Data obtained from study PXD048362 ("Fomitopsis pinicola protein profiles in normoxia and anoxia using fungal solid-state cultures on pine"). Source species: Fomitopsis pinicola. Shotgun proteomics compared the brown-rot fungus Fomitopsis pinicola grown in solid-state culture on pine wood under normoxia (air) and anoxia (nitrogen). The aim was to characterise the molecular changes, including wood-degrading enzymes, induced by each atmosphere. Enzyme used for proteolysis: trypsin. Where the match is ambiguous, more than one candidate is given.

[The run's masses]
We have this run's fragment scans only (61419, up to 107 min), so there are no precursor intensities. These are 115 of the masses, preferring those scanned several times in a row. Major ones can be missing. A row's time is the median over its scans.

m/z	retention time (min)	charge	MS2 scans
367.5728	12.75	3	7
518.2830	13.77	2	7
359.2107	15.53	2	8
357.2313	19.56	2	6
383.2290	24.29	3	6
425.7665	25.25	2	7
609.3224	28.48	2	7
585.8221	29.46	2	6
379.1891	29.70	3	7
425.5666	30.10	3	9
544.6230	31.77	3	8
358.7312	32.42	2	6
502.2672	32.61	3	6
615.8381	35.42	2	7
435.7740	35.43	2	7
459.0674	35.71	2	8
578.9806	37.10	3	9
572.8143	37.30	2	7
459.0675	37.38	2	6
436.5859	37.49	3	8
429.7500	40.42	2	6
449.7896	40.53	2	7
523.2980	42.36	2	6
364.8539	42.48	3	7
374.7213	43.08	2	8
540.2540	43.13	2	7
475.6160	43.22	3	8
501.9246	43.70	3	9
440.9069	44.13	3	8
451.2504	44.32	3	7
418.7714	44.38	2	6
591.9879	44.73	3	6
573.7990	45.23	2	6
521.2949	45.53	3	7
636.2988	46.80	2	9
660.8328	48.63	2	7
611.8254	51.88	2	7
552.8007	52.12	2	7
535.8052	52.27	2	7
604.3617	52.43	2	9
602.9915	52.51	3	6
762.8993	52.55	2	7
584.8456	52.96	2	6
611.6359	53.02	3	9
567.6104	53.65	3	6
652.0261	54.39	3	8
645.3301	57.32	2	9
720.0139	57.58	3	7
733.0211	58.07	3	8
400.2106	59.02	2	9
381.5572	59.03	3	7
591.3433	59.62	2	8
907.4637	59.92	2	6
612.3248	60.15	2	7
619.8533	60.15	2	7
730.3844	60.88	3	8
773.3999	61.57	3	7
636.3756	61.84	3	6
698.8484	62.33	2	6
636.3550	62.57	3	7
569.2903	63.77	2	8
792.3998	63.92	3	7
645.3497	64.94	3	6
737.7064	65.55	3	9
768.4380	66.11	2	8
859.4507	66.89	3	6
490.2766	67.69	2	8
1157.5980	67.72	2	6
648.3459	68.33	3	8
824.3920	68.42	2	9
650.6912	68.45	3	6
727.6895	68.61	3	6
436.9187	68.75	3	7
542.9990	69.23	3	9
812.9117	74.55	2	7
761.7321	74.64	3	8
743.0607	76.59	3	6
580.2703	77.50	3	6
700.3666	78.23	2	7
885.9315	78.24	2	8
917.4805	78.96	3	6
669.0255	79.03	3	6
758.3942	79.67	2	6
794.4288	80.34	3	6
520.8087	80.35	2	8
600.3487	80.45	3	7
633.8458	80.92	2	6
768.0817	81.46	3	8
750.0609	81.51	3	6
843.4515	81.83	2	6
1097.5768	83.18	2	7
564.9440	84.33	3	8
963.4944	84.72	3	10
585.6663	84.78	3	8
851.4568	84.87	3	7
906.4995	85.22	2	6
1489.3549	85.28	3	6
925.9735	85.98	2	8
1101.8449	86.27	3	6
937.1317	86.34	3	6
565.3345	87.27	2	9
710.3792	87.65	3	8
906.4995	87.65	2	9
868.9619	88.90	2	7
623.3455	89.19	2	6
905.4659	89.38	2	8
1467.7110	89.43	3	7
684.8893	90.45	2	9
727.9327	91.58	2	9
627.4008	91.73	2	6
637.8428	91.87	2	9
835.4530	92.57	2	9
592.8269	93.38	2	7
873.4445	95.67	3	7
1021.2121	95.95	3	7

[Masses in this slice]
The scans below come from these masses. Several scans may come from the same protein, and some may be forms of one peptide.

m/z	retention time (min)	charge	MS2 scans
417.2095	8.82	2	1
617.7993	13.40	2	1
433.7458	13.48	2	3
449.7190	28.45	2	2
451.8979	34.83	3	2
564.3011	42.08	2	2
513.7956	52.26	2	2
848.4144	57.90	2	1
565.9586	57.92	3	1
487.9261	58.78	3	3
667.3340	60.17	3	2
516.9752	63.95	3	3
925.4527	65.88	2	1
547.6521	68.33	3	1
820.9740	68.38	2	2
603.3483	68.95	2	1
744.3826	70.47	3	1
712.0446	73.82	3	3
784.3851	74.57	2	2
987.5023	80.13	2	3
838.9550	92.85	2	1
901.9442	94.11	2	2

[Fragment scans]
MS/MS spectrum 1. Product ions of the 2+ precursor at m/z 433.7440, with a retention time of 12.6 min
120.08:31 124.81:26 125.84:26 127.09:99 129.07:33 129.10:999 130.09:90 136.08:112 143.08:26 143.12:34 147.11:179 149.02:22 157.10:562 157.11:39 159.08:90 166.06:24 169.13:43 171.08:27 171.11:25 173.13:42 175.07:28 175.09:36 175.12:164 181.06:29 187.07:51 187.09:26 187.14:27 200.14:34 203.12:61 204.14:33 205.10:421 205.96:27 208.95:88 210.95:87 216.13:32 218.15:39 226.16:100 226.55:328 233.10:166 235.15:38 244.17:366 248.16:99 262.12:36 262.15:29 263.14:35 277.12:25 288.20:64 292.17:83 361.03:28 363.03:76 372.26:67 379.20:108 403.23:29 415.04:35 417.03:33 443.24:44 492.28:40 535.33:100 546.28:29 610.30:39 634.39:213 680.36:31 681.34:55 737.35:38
Peak labels: 147.11 = y1 +K; 244.17 = y2 +P; 372.26 = y3 +K; 535.33 = y4 +Y; 634.39 = y5 +V; 233.10 = b2 +TM; 129.10 = y1-H2O; 130.09 = y1-NH3; 226.16 = y2-H2O; 205.10 = a2; 136.08 = immonium Y
Sequence: TMVYKPK
Reliability: 0.98

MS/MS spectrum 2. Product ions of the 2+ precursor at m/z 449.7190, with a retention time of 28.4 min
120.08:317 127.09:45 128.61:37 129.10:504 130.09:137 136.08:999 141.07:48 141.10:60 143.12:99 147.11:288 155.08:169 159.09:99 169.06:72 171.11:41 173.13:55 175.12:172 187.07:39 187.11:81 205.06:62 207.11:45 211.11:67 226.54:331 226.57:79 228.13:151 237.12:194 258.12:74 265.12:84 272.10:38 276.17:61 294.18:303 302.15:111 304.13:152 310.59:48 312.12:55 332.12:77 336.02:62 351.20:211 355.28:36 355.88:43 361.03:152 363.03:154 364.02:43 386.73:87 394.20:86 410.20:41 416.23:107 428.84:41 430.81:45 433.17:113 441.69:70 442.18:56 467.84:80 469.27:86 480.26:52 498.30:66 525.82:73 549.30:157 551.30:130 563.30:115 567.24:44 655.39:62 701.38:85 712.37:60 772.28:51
Peak labels: 147.11 = y1 +K; 294.18 = y2 +F; 351.20 = y3 +G; 549.30 = y5 +TP; 712.37 = y6 +Y; 187.07 = b2 +EG; 129.10 = y1-H2O; 130.09 = y1-NH3; 276.17 = y2-H2O; 169.06 = b2-H2O; 332.12 = b3-H2O; 433.17 = b4-H2O; 302.15 = internal PGF; 120.08 = immonium F; 136.08 = immonium Y
Sequence: EGYTPGFK
Reliability: 0.98

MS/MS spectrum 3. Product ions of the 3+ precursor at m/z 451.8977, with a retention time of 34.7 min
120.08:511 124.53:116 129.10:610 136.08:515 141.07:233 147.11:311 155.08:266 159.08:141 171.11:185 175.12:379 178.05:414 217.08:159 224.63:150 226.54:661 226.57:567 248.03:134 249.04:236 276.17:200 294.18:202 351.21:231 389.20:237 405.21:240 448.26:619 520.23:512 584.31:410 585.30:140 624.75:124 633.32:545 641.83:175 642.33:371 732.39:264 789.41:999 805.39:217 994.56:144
Relative to scan 2, this peptide measures about 455.25 Da heavier. Recurring here: that scan's y1, y2 and y3. Shifted by that mass: scan 2's b2 to 642.33 (b6 here).
Peak labels: 147.11 = y1 +K; 294.18 = y2 +F; 351.21 = y3 +G; 448.26 = y4 +P; 224.63 = y4^2; 584.31 = y10^2; 641.83 = y11^2 +D; 585.30 = b5; 642.33 = b6 +G; 805.39 = b7 +Y; 129.10 = y1-H2O; 633.32 = y11-NH3^2; 159.08 = a2; 155.08 = internal PG; 120.08 = immonium F; 136.08 = immonium Y
Sequence: ADLREGYTPGFK
Reliability: 0.99
Likely also present: IGVLDETR/2 at m/z 451.75, with 171.11 = b2; 175.12 = y1; 276.17 = y2; 405.21 = y3; 520.23 = y4; 732.39 = y6; 789.41 = y7

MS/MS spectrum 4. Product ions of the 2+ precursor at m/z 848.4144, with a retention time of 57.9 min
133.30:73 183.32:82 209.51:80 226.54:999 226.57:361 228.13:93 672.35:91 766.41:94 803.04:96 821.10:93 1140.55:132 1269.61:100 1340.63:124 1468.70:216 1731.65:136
Peak labels: 766.41 = y6; 1140.55 = y10; 1269.61 = y11 +E; 1340.63 = y12 +A; 1468.70 = y14 +GA; 228.13 = b2 +VQ
Sequence: VQGAAESESALDSLYR
Reliability: 0.90

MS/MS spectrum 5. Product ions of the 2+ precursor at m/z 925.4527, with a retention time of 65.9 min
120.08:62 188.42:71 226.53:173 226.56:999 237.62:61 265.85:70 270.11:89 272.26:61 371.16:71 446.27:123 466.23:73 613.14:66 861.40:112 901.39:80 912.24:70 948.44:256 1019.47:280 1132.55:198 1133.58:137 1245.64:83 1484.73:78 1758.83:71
Peak labels: 446.27 = y4; 861.40 = y8; 948.44 = y9 +S; 1019.47 = y10 +A; 1132.55 = y11 +L; 1245.64 = y12 +L; 270.11 = internal PDG; 371.16 = internal PDGT; 120.08 = immonium F
Sequence: FSPDGTLLASGDQDGLTR
Reliability: 0.90

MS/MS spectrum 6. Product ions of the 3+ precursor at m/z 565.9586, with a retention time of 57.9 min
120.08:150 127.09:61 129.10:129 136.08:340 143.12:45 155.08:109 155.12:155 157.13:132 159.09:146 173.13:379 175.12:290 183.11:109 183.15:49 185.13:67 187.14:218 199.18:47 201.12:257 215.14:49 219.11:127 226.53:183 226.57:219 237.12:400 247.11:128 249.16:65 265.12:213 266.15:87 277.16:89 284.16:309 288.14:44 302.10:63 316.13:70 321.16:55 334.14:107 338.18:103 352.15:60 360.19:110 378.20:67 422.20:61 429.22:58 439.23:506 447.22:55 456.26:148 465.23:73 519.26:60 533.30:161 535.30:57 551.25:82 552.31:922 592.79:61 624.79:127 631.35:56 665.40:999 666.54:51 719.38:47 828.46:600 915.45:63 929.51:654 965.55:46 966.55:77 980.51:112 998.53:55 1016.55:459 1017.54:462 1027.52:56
Peak labels: 175.12 = y1 +R; 533.30 = y5; 719.38 = y6 +W; 360.19 = y6^2; 183.11 = b2-NH3; 136.08 = immonium Y; 159.09 = immonium W
Sequence: KAYVWQNSWGLSTR
Reliability: 0.60
Likely also present: LSTYLITYR/2 at m/z 565.32, with 201.12 = b2; 338.18 = y2; 439.23 = y3; 465.23 = b4; 552.31 = y4; 665.40 = y5; 828.46 = y6; 929.51 = y7; 1016.55 = y8

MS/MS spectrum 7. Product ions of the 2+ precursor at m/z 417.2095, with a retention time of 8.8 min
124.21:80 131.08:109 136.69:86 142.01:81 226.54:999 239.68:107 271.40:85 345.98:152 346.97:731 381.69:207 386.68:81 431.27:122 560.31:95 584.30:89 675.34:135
Peak labels: 431.27 = y3 +QRK; 560.31 = y4 +E; 675.34 = y5 +D; 381.69 = y6^2 +S; 131.08 = a2
Sequence: ASDEQRK
Reliability: 0.99

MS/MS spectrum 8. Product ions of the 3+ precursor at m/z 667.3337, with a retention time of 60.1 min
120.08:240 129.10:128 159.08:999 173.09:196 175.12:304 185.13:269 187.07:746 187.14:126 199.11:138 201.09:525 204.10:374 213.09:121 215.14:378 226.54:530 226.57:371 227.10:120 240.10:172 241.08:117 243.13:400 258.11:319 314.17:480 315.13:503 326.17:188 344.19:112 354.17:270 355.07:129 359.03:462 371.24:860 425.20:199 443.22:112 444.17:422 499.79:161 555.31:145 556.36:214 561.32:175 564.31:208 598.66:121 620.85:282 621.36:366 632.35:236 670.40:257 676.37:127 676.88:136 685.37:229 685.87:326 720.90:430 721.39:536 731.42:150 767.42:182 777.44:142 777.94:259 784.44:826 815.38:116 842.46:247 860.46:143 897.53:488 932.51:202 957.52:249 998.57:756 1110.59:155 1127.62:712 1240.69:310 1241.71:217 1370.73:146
Peak labels: 175.12 = y1 +R; 561.32 = y4 +WVT; 632.35 = y5 +A; 731.42 = y6 +V; 860.46 = y7 +E; 957.52 = y8 +P; 842.46 = y7-H2O; 120.08 = immonium F
Sequence: EKDHIEGFSPEVAWVTR
Reliability: 0.90
Likely also present: DAQELAELETLNNGKPVR/3 at m/z 666.35, with 187.07 = b2; 315.13 = b3; 371.24 = y3; 444.17 = b4; 556.36 = y5; 670.40 = y6; 784.44 = y7; 897.53 = y8; 998.57 = y9; 1127.62 = y10

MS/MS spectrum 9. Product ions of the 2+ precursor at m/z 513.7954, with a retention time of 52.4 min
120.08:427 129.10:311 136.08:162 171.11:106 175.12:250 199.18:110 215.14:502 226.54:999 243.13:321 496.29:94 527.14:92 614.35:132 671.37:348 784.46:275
Peak labels: 614.35 = y6; 671.37 = y7 +G; 784.46 = y8 +I; 243.13 = b2 +LE; 129.10 = y1-H2O; 215.14 = a2
Sequence: LEIGPADLAK
Reliability: 0.45
Also possible: LEIGPADIAK, 0.45
Leucine and isoleucine cannot be told apart here.

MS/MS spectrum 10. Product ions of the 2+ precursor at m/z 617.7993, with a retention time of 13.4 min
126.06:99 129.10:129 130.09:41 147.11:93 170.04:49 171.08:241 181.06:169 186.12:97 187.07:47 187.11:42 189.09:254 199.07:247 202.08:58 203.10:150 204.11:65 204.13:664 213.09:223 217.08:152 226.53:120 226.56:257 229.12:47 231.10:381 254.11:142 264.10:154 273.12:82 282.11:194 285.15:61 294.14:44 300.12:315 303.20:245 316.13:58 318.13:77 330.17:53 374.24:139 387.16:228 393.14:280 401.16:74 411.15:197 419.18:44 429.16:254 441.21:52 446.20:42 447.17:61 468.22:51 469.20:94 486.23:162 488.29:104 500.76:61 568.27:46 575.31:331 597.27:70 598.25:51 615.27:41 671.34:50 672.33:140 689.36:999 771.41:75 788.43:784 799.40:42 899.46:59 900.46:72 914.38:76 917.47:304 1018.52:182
Peak labels: 147.11 = y1 +K; 204.13 = y2 +G; 303.20 = y3 +V; 374.24 = y4 +A; 488.29 = y5 +N; 575.31 = y6 +S; 689.36 = y7 +N; 788.43 = y8 +V; 917.47 = y9 +E; 1018.52 = y10 +T; 217.08 = b2 +ES; 318.13 = b3 +T; 447.17 = b4 +E; 129.10 = y1-H2O; 130.09 = y1-NH3; 186.12 = y2-H2O; 187.11 = y2-NH3; 671.34 = y7-H2O; 672.33 = y7-NH3; 771.41 = y8-NH3; 899.46 = y9-H2O; 500.76 = y10-H2O^2; 199.07 = b2-H2O; 300.12 = b3-H2O; 429.16 = b4-H2O; 914.38 = b9-H2O; 189.09 = a2; 202.08 = internal NS; 203.10 = internal TE-CO; 213.09 = internal TE-H2O; 229.12 = internal EV; 231.10 = internal TE; 273.12 = internal SNA; 285.15 = internal NAV; 316.13 = internal NSN; 330.17 = internal TEV; 387.16 = internal NSNA
Sequence: ESTEVNSNAVGK
Reliability: 0.99

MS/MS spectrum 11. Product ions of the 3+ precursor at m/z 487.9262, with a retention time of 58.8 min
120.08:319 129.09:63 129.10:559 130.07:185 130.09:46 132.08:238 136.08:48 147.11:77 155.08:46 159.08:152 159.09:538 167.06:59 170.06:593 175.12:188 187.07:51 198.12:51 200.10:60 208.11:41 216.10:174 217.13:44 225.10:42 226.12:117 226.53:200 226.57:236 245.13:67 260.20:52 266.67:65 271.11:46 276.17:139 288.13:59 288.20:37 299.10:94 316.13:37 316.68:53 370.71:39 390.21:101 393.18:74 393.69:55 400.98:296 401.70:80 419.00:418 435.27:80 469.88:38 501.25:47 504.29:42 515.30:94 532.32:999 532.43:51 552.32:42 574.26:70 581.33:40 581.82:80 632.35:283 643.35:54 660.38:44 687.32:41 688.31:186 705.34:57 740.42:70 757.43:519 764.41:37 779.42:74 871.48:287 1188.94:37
Peak labels: 175.12 = y1 +R; 288.20 = y2 +L; 435.27 = y3 +F; 532.32 = y4 +P; 266.67 = y4^2; 660.38 = y5 +Q; 757.43 = y6 +P; 871.48 = y7 +N; 316.13 = b2 +WE; 705.34 = b5 +FKN; 401.70 = b6^2 +P; 515.30 = y4-NH3; 643.35 = y5-NH3; 740.42 = y6-NH3; 370.71 = y6-NH3^2; 574.26 = b4-NH3; 687.32 = b5-H2O; 688.31 = b5-NH3; 393.18 = b6-NH3^2; 288.13 = a2; 198.12 = internal PQ-CO; 217.13 = internal PF-CO; 226.12 = internal PQ; 245.13 = internal PF; 276.17 = internal FK; 390.21 = internal FKN; 120.08 = immonium F; 159.09 = immonium W
Sequence: WEFKNPQPFLR
Reliability: 0.50
Also possible: WEFKNPQPFIR, 0.50
Leucine and isoleucine cannot be told apart here.

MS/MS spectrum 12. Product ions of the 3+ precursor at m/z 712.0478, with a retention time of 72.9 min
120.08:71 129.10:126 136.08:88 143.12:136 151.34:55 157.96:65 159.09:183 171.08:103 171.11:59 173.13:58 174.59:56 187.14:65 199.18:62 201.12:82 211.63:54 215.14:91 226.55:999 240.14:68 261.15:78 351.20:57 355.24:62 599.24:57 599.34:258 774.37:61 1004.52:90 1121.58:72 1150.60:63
Peak labels: 261.15 = y2 +NK; 599.34 = y6; 171.11 = b2 +GI; 355.24 = b4 +IA; 1121.58 = b12; 129.10 = y1-H2O; 1004.52 = b11-H2O; 143.12 = a2; 159.09 = immonium W
Sequence: GIIASGAHDVTVWDIPAAVNK
Reliability: 0.90

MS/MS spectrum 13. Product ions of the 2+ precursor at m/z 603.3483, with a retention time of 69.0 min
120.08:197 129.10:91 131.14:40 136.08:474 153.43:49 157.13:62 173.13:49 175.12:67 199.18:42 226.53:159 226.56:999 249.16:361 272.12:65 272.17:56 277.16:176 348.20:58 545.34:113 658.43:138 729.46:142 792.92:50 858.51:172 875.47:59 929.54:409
Peak labels: 175.12 = y1 +R; 858.51 = y7; 929.54 = y8 +A; 277.16 = b2 +IY; 348.20 = b3 +A; 249.16 = a2; 136.08 = immonium Y
Sequence: IYAVDDLLKR
Reliability: 0.90

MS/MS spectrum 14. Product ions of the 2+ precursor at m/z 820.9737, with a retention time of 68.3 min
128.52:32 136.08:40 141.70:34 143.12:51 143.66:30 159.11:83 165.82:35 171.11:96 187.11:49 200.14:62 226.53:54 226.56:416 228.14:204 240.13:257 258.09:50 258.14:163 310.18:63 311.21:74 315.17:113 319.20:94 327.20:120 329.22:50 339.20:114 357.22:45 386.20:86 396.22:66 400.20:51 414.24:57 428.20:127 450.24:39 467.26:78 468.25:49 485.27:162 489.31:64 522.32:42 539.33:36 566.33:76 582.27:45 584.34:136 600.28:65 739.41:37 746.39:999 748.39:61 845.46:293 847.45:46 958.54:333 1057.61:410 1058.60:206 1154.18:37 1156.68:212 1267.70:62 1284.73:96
Peak labels: 319.20 = y3 +TAK; 489.31 = y5 +GI; 746.39 = y7 +PC(cam); 845.46 = y8 +V; 958.54 = y9 +I; 1057.61 = y10 +V; 1156.68 = y11 +V; 1284.73 = y12 +Q; 171.11 = b2 +VA; 258.14 = b3 +S; 357.22 = b4 +V; 485.27 = b5 +Q; 584.34 = b6 +V; 200.14 = y2-H2O; 1267.70 = y12-NH3; 240.13 = b3-H2O; 339.20 = b4-H2O; 467.26 = b5-H2O; 468.25 = b5-NH3; 566.33 = b6-H2O; 143.12 = a2; 329.22 = a4; 159.11 = internal SV-CO; 187.11 = internal SV; 228.14 = internal VQ; 258.09 = internal PC(cam); 315.17 = internal SVQ; 327.20 = internal VQV; 386.20 = internal ASVQ; 414.24 = internal SVQV; 428.20 = internal PC(cam)GI; 600.28 = internal PC(cam)GITA
Sequence: VASVQVVIVPC(cam)GITAK
Reliability: 0.99

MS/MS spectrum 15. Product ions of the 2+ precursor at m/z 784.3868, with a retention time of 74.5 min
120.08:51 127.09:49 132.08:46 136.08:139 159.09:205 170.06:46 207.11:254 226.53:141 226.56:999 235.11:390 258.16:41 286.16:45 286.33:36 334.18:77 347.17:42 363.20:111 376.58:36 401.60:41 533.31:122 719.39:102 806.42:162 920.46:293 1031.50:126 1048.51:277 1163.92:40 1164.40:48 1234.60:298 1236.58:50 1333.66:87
Peak labels: 363.20 = y3 +STR; 533.31 = y5 +GL; 719.39 = y6 +W; 806.42 = y7 +S; 920.46 = y8 +N; 1048.51 = y9 +Q; 1234.60 = y10 +W; 1333.66 = y11 +V; 235.11 = b2 +AY; 334.18 = b3 +V; 1031.50 = y9-NH3; 207.11 = a2; 258.16 = internal VW-CO; 286.16 = internal VW; 136.08 = immonium Y; 159.09 = immonium W
Sequence: AYVWQNSWGLSTR
Reliability: 0.99

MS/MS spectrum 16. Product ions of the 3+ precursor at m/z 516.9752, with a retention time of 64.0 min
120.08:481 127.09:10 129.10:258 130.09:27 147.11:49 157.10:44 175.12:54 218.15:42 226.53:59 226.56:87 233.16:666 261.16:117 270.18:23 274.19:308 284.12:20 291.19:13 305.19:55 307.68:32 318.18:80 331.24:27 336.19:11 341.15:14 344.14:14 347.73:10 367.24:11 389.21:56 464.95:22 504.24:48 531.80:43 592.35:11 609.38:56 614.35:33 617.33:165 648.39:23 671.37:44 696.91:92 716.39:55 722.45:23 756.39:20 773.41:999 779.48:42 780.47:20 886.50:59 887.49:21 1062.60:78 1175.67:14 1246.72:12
Peak labels: 147.11 = y1 +K; 218.15 = y2 +A; 331.24 = y3 +L; 614.35 = y6 +PAD; 307.68 = y6^2; 671.37 = y7 +G; 336.19 = y7^2; 648.39 = y12^2; 696.91 = y13^2 +P; 464.95 = y13^3; 157.10 = b2 +GV; 130.09 = y1-NH3; 129.10 = a2
Sequence: GVPLRLEIGPADLAK
Reliability: 0.50
Also possible: GVPLRLEIGPADIAK, 0.50
Leucine and isoleucine cannot be told apart here.

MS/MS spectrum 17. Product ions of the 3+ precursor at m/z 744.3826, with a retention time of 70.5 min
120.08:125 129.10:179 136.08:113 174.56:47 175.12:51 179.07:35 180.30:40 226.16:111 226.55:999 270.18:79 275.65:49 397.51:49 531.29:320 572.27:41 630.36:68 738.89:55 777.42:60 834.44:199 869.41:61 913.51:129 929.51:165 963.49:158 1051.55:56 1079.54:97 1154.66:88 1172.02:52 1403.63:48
Peak labels: 175.12 = y1 +R; 531.29 = y5; 630.36 = y6 +V; 777.42 = y7 +F; 834.44 = y8 +G; 963.49 = y9 +E; 1051.55 = y20^2; 120.08 = immonium F; 136.08 = immonium Y
Sequence: EKFAGGLYTTTVEGFVPTTGR
Reliability: 0.90

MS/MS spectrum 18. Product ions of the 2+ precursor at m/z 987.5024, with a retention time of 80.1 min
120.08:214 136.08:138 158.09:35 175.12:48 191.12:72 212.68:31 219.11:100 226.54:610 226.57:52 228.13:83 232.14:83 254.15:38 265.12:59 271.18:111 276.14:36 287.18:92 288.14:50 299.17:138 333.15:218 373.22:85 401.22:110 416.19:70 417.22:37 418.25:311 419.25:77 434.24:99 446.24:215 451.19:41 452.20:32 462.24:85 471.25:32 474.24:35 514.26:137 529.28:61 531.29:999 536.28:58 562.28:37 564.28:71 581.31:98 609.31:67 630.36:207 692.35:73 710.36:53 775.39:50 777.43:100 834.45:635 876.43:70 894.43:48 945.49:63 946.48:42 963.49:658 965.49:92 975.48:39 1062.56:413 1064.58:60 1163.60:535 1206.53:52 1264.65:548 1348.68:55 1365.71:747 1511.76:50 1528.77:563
Compared with scan 17, this peptide measures about 257.14 Da lighter. Recurring here: scan 17's y1, y5, y6, y7, y8 and y9.
Peak labels: 175.12 = y1 +R; 232.14 = y2 +G; 434.24 = y4 +TT; 531.29 = y5 +P; 630.36 = y6 +V; 777.43 = y7 +F; 834.45 = y8 +G; 963.49 = y9 +E; 1062.56 = y10 +V; 1163.60 = y11 +T; 1264.65 = y12 +T; 1365.71 = y13 +T; 1528.77 = y14 +Y; 219.11 = b2 +FA; 276.14 = b3 +G; 333.15 = b4 +G; 446.24 = b5 +L; 609.31 = b6 +Y; 710.36 = b7 +T; 158.09 = y1-NH3; 514.26 = y5-NH3; 945.49 = y9-H2O; 946.48 = y9-NH3; 1348.68 = y13-NH3; 1511.76 = y14-NH3; 692.35 = b7-H2O; 894.43 = b9-H2O; 191.12 = a2; 418.25 = a5; 581.31 = a6; 228.13 = internal GGL; 265.12 = internal YT; 299.17 = internal AGGL; 401.22 = internal GFVP; 120.08 = immonium F; 136.08 = immonium Y
Sequence: FAGGLYTTTVEGFVPTTGR
Reliability: 0.99

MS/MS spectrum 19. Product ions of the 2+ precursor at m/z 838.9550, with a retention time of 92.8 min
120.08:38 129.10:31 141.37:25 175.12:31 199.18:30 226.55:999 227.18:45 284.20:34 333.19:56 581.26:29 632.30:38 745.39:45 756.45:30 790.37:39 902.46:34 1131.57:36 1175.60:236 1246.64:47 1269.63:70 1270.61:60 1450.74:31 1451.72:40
Peak labels: 175.12 = y1 +R; 333.19 = y3 +GT; 632.30 = y6 +SPD; 745.39 = y7 +L; 1175.60 = y11; 1246.64 = y12 +A; 1450.74 = y14 +GF; 227.18 = b2 +IL; 284.20 = b3 +G; 199.18 = a2; 120.08 = immonium F
Sequence: ILGFAPSFVLSPDGTR
Reliability: 0.99

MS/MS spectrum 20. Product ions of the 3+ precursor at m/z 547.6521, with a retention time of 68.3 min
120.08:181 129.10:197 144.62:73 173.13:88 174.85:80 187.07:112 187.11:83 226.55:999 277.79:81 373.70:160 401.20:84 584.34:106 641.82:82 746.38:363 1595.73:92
Peak labels: 746.38 = y7; 373.70 = y7^2; 584.34 = b6; 129.10 = y1-H2O
Sequence: VASVQVVIVPC(cam)GITAK
Reliability: 0.60

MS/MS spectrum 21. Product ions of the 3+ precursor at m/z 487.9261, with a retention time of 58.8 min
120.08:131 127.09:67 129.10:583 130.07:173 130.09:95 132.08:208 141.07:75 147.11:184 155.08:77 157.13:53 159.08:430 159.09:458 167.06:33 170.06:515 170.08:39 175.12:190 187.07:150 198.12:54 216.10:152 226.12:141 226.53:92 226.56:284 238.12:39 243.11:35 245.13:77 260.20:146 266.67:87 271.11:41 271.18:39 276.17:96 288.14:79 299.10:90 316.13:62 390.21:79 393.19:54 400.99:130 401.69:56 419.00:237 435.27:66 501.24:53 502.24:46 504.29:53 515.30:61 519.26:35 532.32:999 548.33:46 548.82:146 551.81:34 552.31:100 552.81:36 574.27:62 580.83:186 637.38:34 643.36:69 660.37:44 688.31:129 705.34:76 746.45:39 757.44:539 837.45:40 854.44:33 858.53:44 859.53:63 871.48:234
Peak labels: 175.12 = y1 +R; 435.27 = y3 +FL; 532.32 = y4 +P; 266.67 = y4^2; 757.44 = y6 +PQ; 871.48 = y7 +N; 316.13 = b2 +WE; 705.34 = b5 +FKN; 271.18 = y2-NH3; 515.30 = y4-NH3; 643.36 = y5-NH3; 854.44 = y7-NH3; 574.27 = b4-NH3; 688.31 = b5-NH3; 393.19 = b6-NH3^2; 288.14 = a2; 390.21 = internal FKN; 519.26 = internal EFKN; 120.08 = immonium F; 159.09 = immonium W
Sequence: WEFKNPQPFLR
Reliability: 0.50
Also possible: WEFKNPQPFIR, 0.50
Leucine and isoleucine cannot be told apart here.

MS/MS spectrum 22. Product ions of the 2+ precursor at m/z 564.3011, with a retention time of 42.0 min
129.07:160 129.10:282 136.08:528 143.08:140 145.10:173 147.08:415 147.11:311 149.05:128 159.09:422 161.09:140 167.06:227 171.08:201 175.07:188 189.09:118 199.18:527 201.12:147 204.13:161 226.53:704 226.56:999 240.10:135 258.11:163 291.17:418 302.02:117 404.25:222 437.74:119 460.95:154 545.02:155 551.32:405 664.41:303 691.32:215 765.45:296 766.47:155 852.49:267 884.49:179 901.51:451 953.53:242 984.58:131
Peak labels: 147.11 = y1 +K; 204.13 = y2 +G; 291.17 = y3 +S; 404.25 = y4 +L; 551.32 = y5 +F; 664.41 = y6 +I; 765.45 = y7 +T; 852.49 = y8 +S; 953.53 = y9 +T; 175.07 = b2 +SS; 129.10 = y1-H2O; 258.11 = b3-H2O; 147.08 = a2
Sequence: SSTSTIFLSGK
Reliability: 0.99

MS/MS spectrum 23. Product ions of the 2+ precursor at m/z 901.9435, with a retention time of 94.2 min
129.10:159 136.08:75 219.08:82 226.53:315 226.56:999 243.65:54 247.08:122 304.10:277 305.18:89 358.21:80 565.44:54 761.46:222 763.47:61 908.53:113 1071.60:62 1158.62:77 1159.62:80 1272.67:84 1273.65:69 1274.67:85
Peak labels: 305.18 = y3 +SAK; 761.46 = y7; 908.53 = y8 +F; 1071.60 = y9 +Y; 1158.62 = y10 +S; 1272.67 = y11 +N; 247.08 = b2 +DM; 304.10 = b3 +G; 129.10 = y1-H2O; 219.08 = a2; 358.21 = internal FPI; 136.08 = immonium Y; 1159.62 = y10 iso1
Sequence: DMGVQNSYFPIFVSAK
Reliability: 0.99

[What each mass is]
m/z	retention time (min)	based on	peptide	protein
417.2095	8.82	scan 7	ASDEQRK	proline--tRNA ligase (S8DXT1)
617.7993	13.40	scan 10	ESTEVNSNAVGK	proline--tRNA ligase (S8DXT1)
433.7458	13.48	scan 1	TMVYKPK	proline--tRNA ligase (S8DXT1)
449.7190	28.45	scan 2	EGYTPGFK	proline--tRNA ligase (S8DXT1)
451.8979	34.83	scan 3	ADLREGYTPGFK	proline--tRNA ligase (S8DXT1)
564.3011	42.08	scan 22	SSTSTIFLSGK	proline--tRNA ligase (S8DXT1)
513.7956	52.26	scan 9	LEIGPADLAK (I or L uncertain)	proline--tRNA ligase (S8DXT1)
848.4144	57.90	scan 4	VQGAAESESALDSLYR	Nephrocystin 3-like N-terminal domain-containing protein (S8FGK1)
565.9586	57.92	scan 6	KAYVWQNSWGLSTR (uncertain)	proline--tRNA ligase (S8DXT1), if the peptide is right
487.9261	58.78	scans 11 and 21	WEFKNPQPFLR (I or L uncertain)	proline--tRNA ligase (S8DXT1)
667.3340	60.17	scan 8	EKDHIEGFSPEVAWVTR	proline--tRNA ligase (S8DXT1)
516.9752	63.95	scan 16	GVPLRLEIGPADLAK (I or L uncertain)	proline--tRNA ligase (S8DXT1)
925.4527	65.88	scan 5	FSPDGTLLASGDQDGLTR	Nephrocystin 3-like N-terminal domain-containing protein (S8FGK1)
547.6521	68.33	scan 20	VASVQVVIVPC(cam)GITAK (uncertain)	proline--tRNA ligase (S8DXT1), if the peptide is right
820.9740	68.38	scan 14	VASVQVVIVPC(cam)GITAK	proline--tRNA ligase (S8DXT1)
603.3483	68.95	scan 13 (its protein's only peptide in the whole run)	IYAVDDLLKR	Endonuclease/exonuclease/phosphatase domain-containing protein (S8E3E1) (rests on one peptide)
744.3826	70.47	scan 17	EKFAGGLYTTTVEGFVPTTGR	proline--tRNA ligase (S8DXT1)
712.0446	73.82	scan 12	GIIASGAHDVTVWDIPAAVNK	Nephrocystin 3-like N-terminal domain-containing protein (S8FGK1)
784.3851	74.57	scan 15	AYVWQNSWGLSTR	proline--tRNA ligase (S8DXT1)
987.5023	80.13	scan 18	FAGGLYTTTVEGFVPTTGR	proline--tRNA ligase (S8DXT1)
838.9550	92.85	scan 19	ILGFAPSFVLSPDGTR	Nephrocystin 3-like N-terminal domain-containing protein (S8FGK1)
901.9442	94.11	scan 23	DMGVQNSYFPIFVSAK	proline--tRNA ligase (S8DXT1)

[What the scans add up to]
- Scans 1, 2, 3, 7, 8, 9, 10, 11, 14, 15, 16, 17, 18, 21, 22 and 23: 15 peptides of proline--tRNA ligase (FOMPIDRAFT_1128514, S8DXT1, Fomitopsis schrenkii). These scans cover residues 51-57, 73-84, 144-154, 268-283, 288-304, 351-361, 412-432, 466-478, 499-521, 543-554 and 562-576 of its 716 residues. Scans 6 and 20 may belong here too.
- Scans 4, 5, 12 and 19: 4 peptides of Nephrocystin 3-like N-terminal domain-containing protein (FOMPIDRAFT_80560, S8FGK1, Fomitopsis schrenkii). These scans cover residues 268-283, 854-890 and 947-964 of its 1181 residues.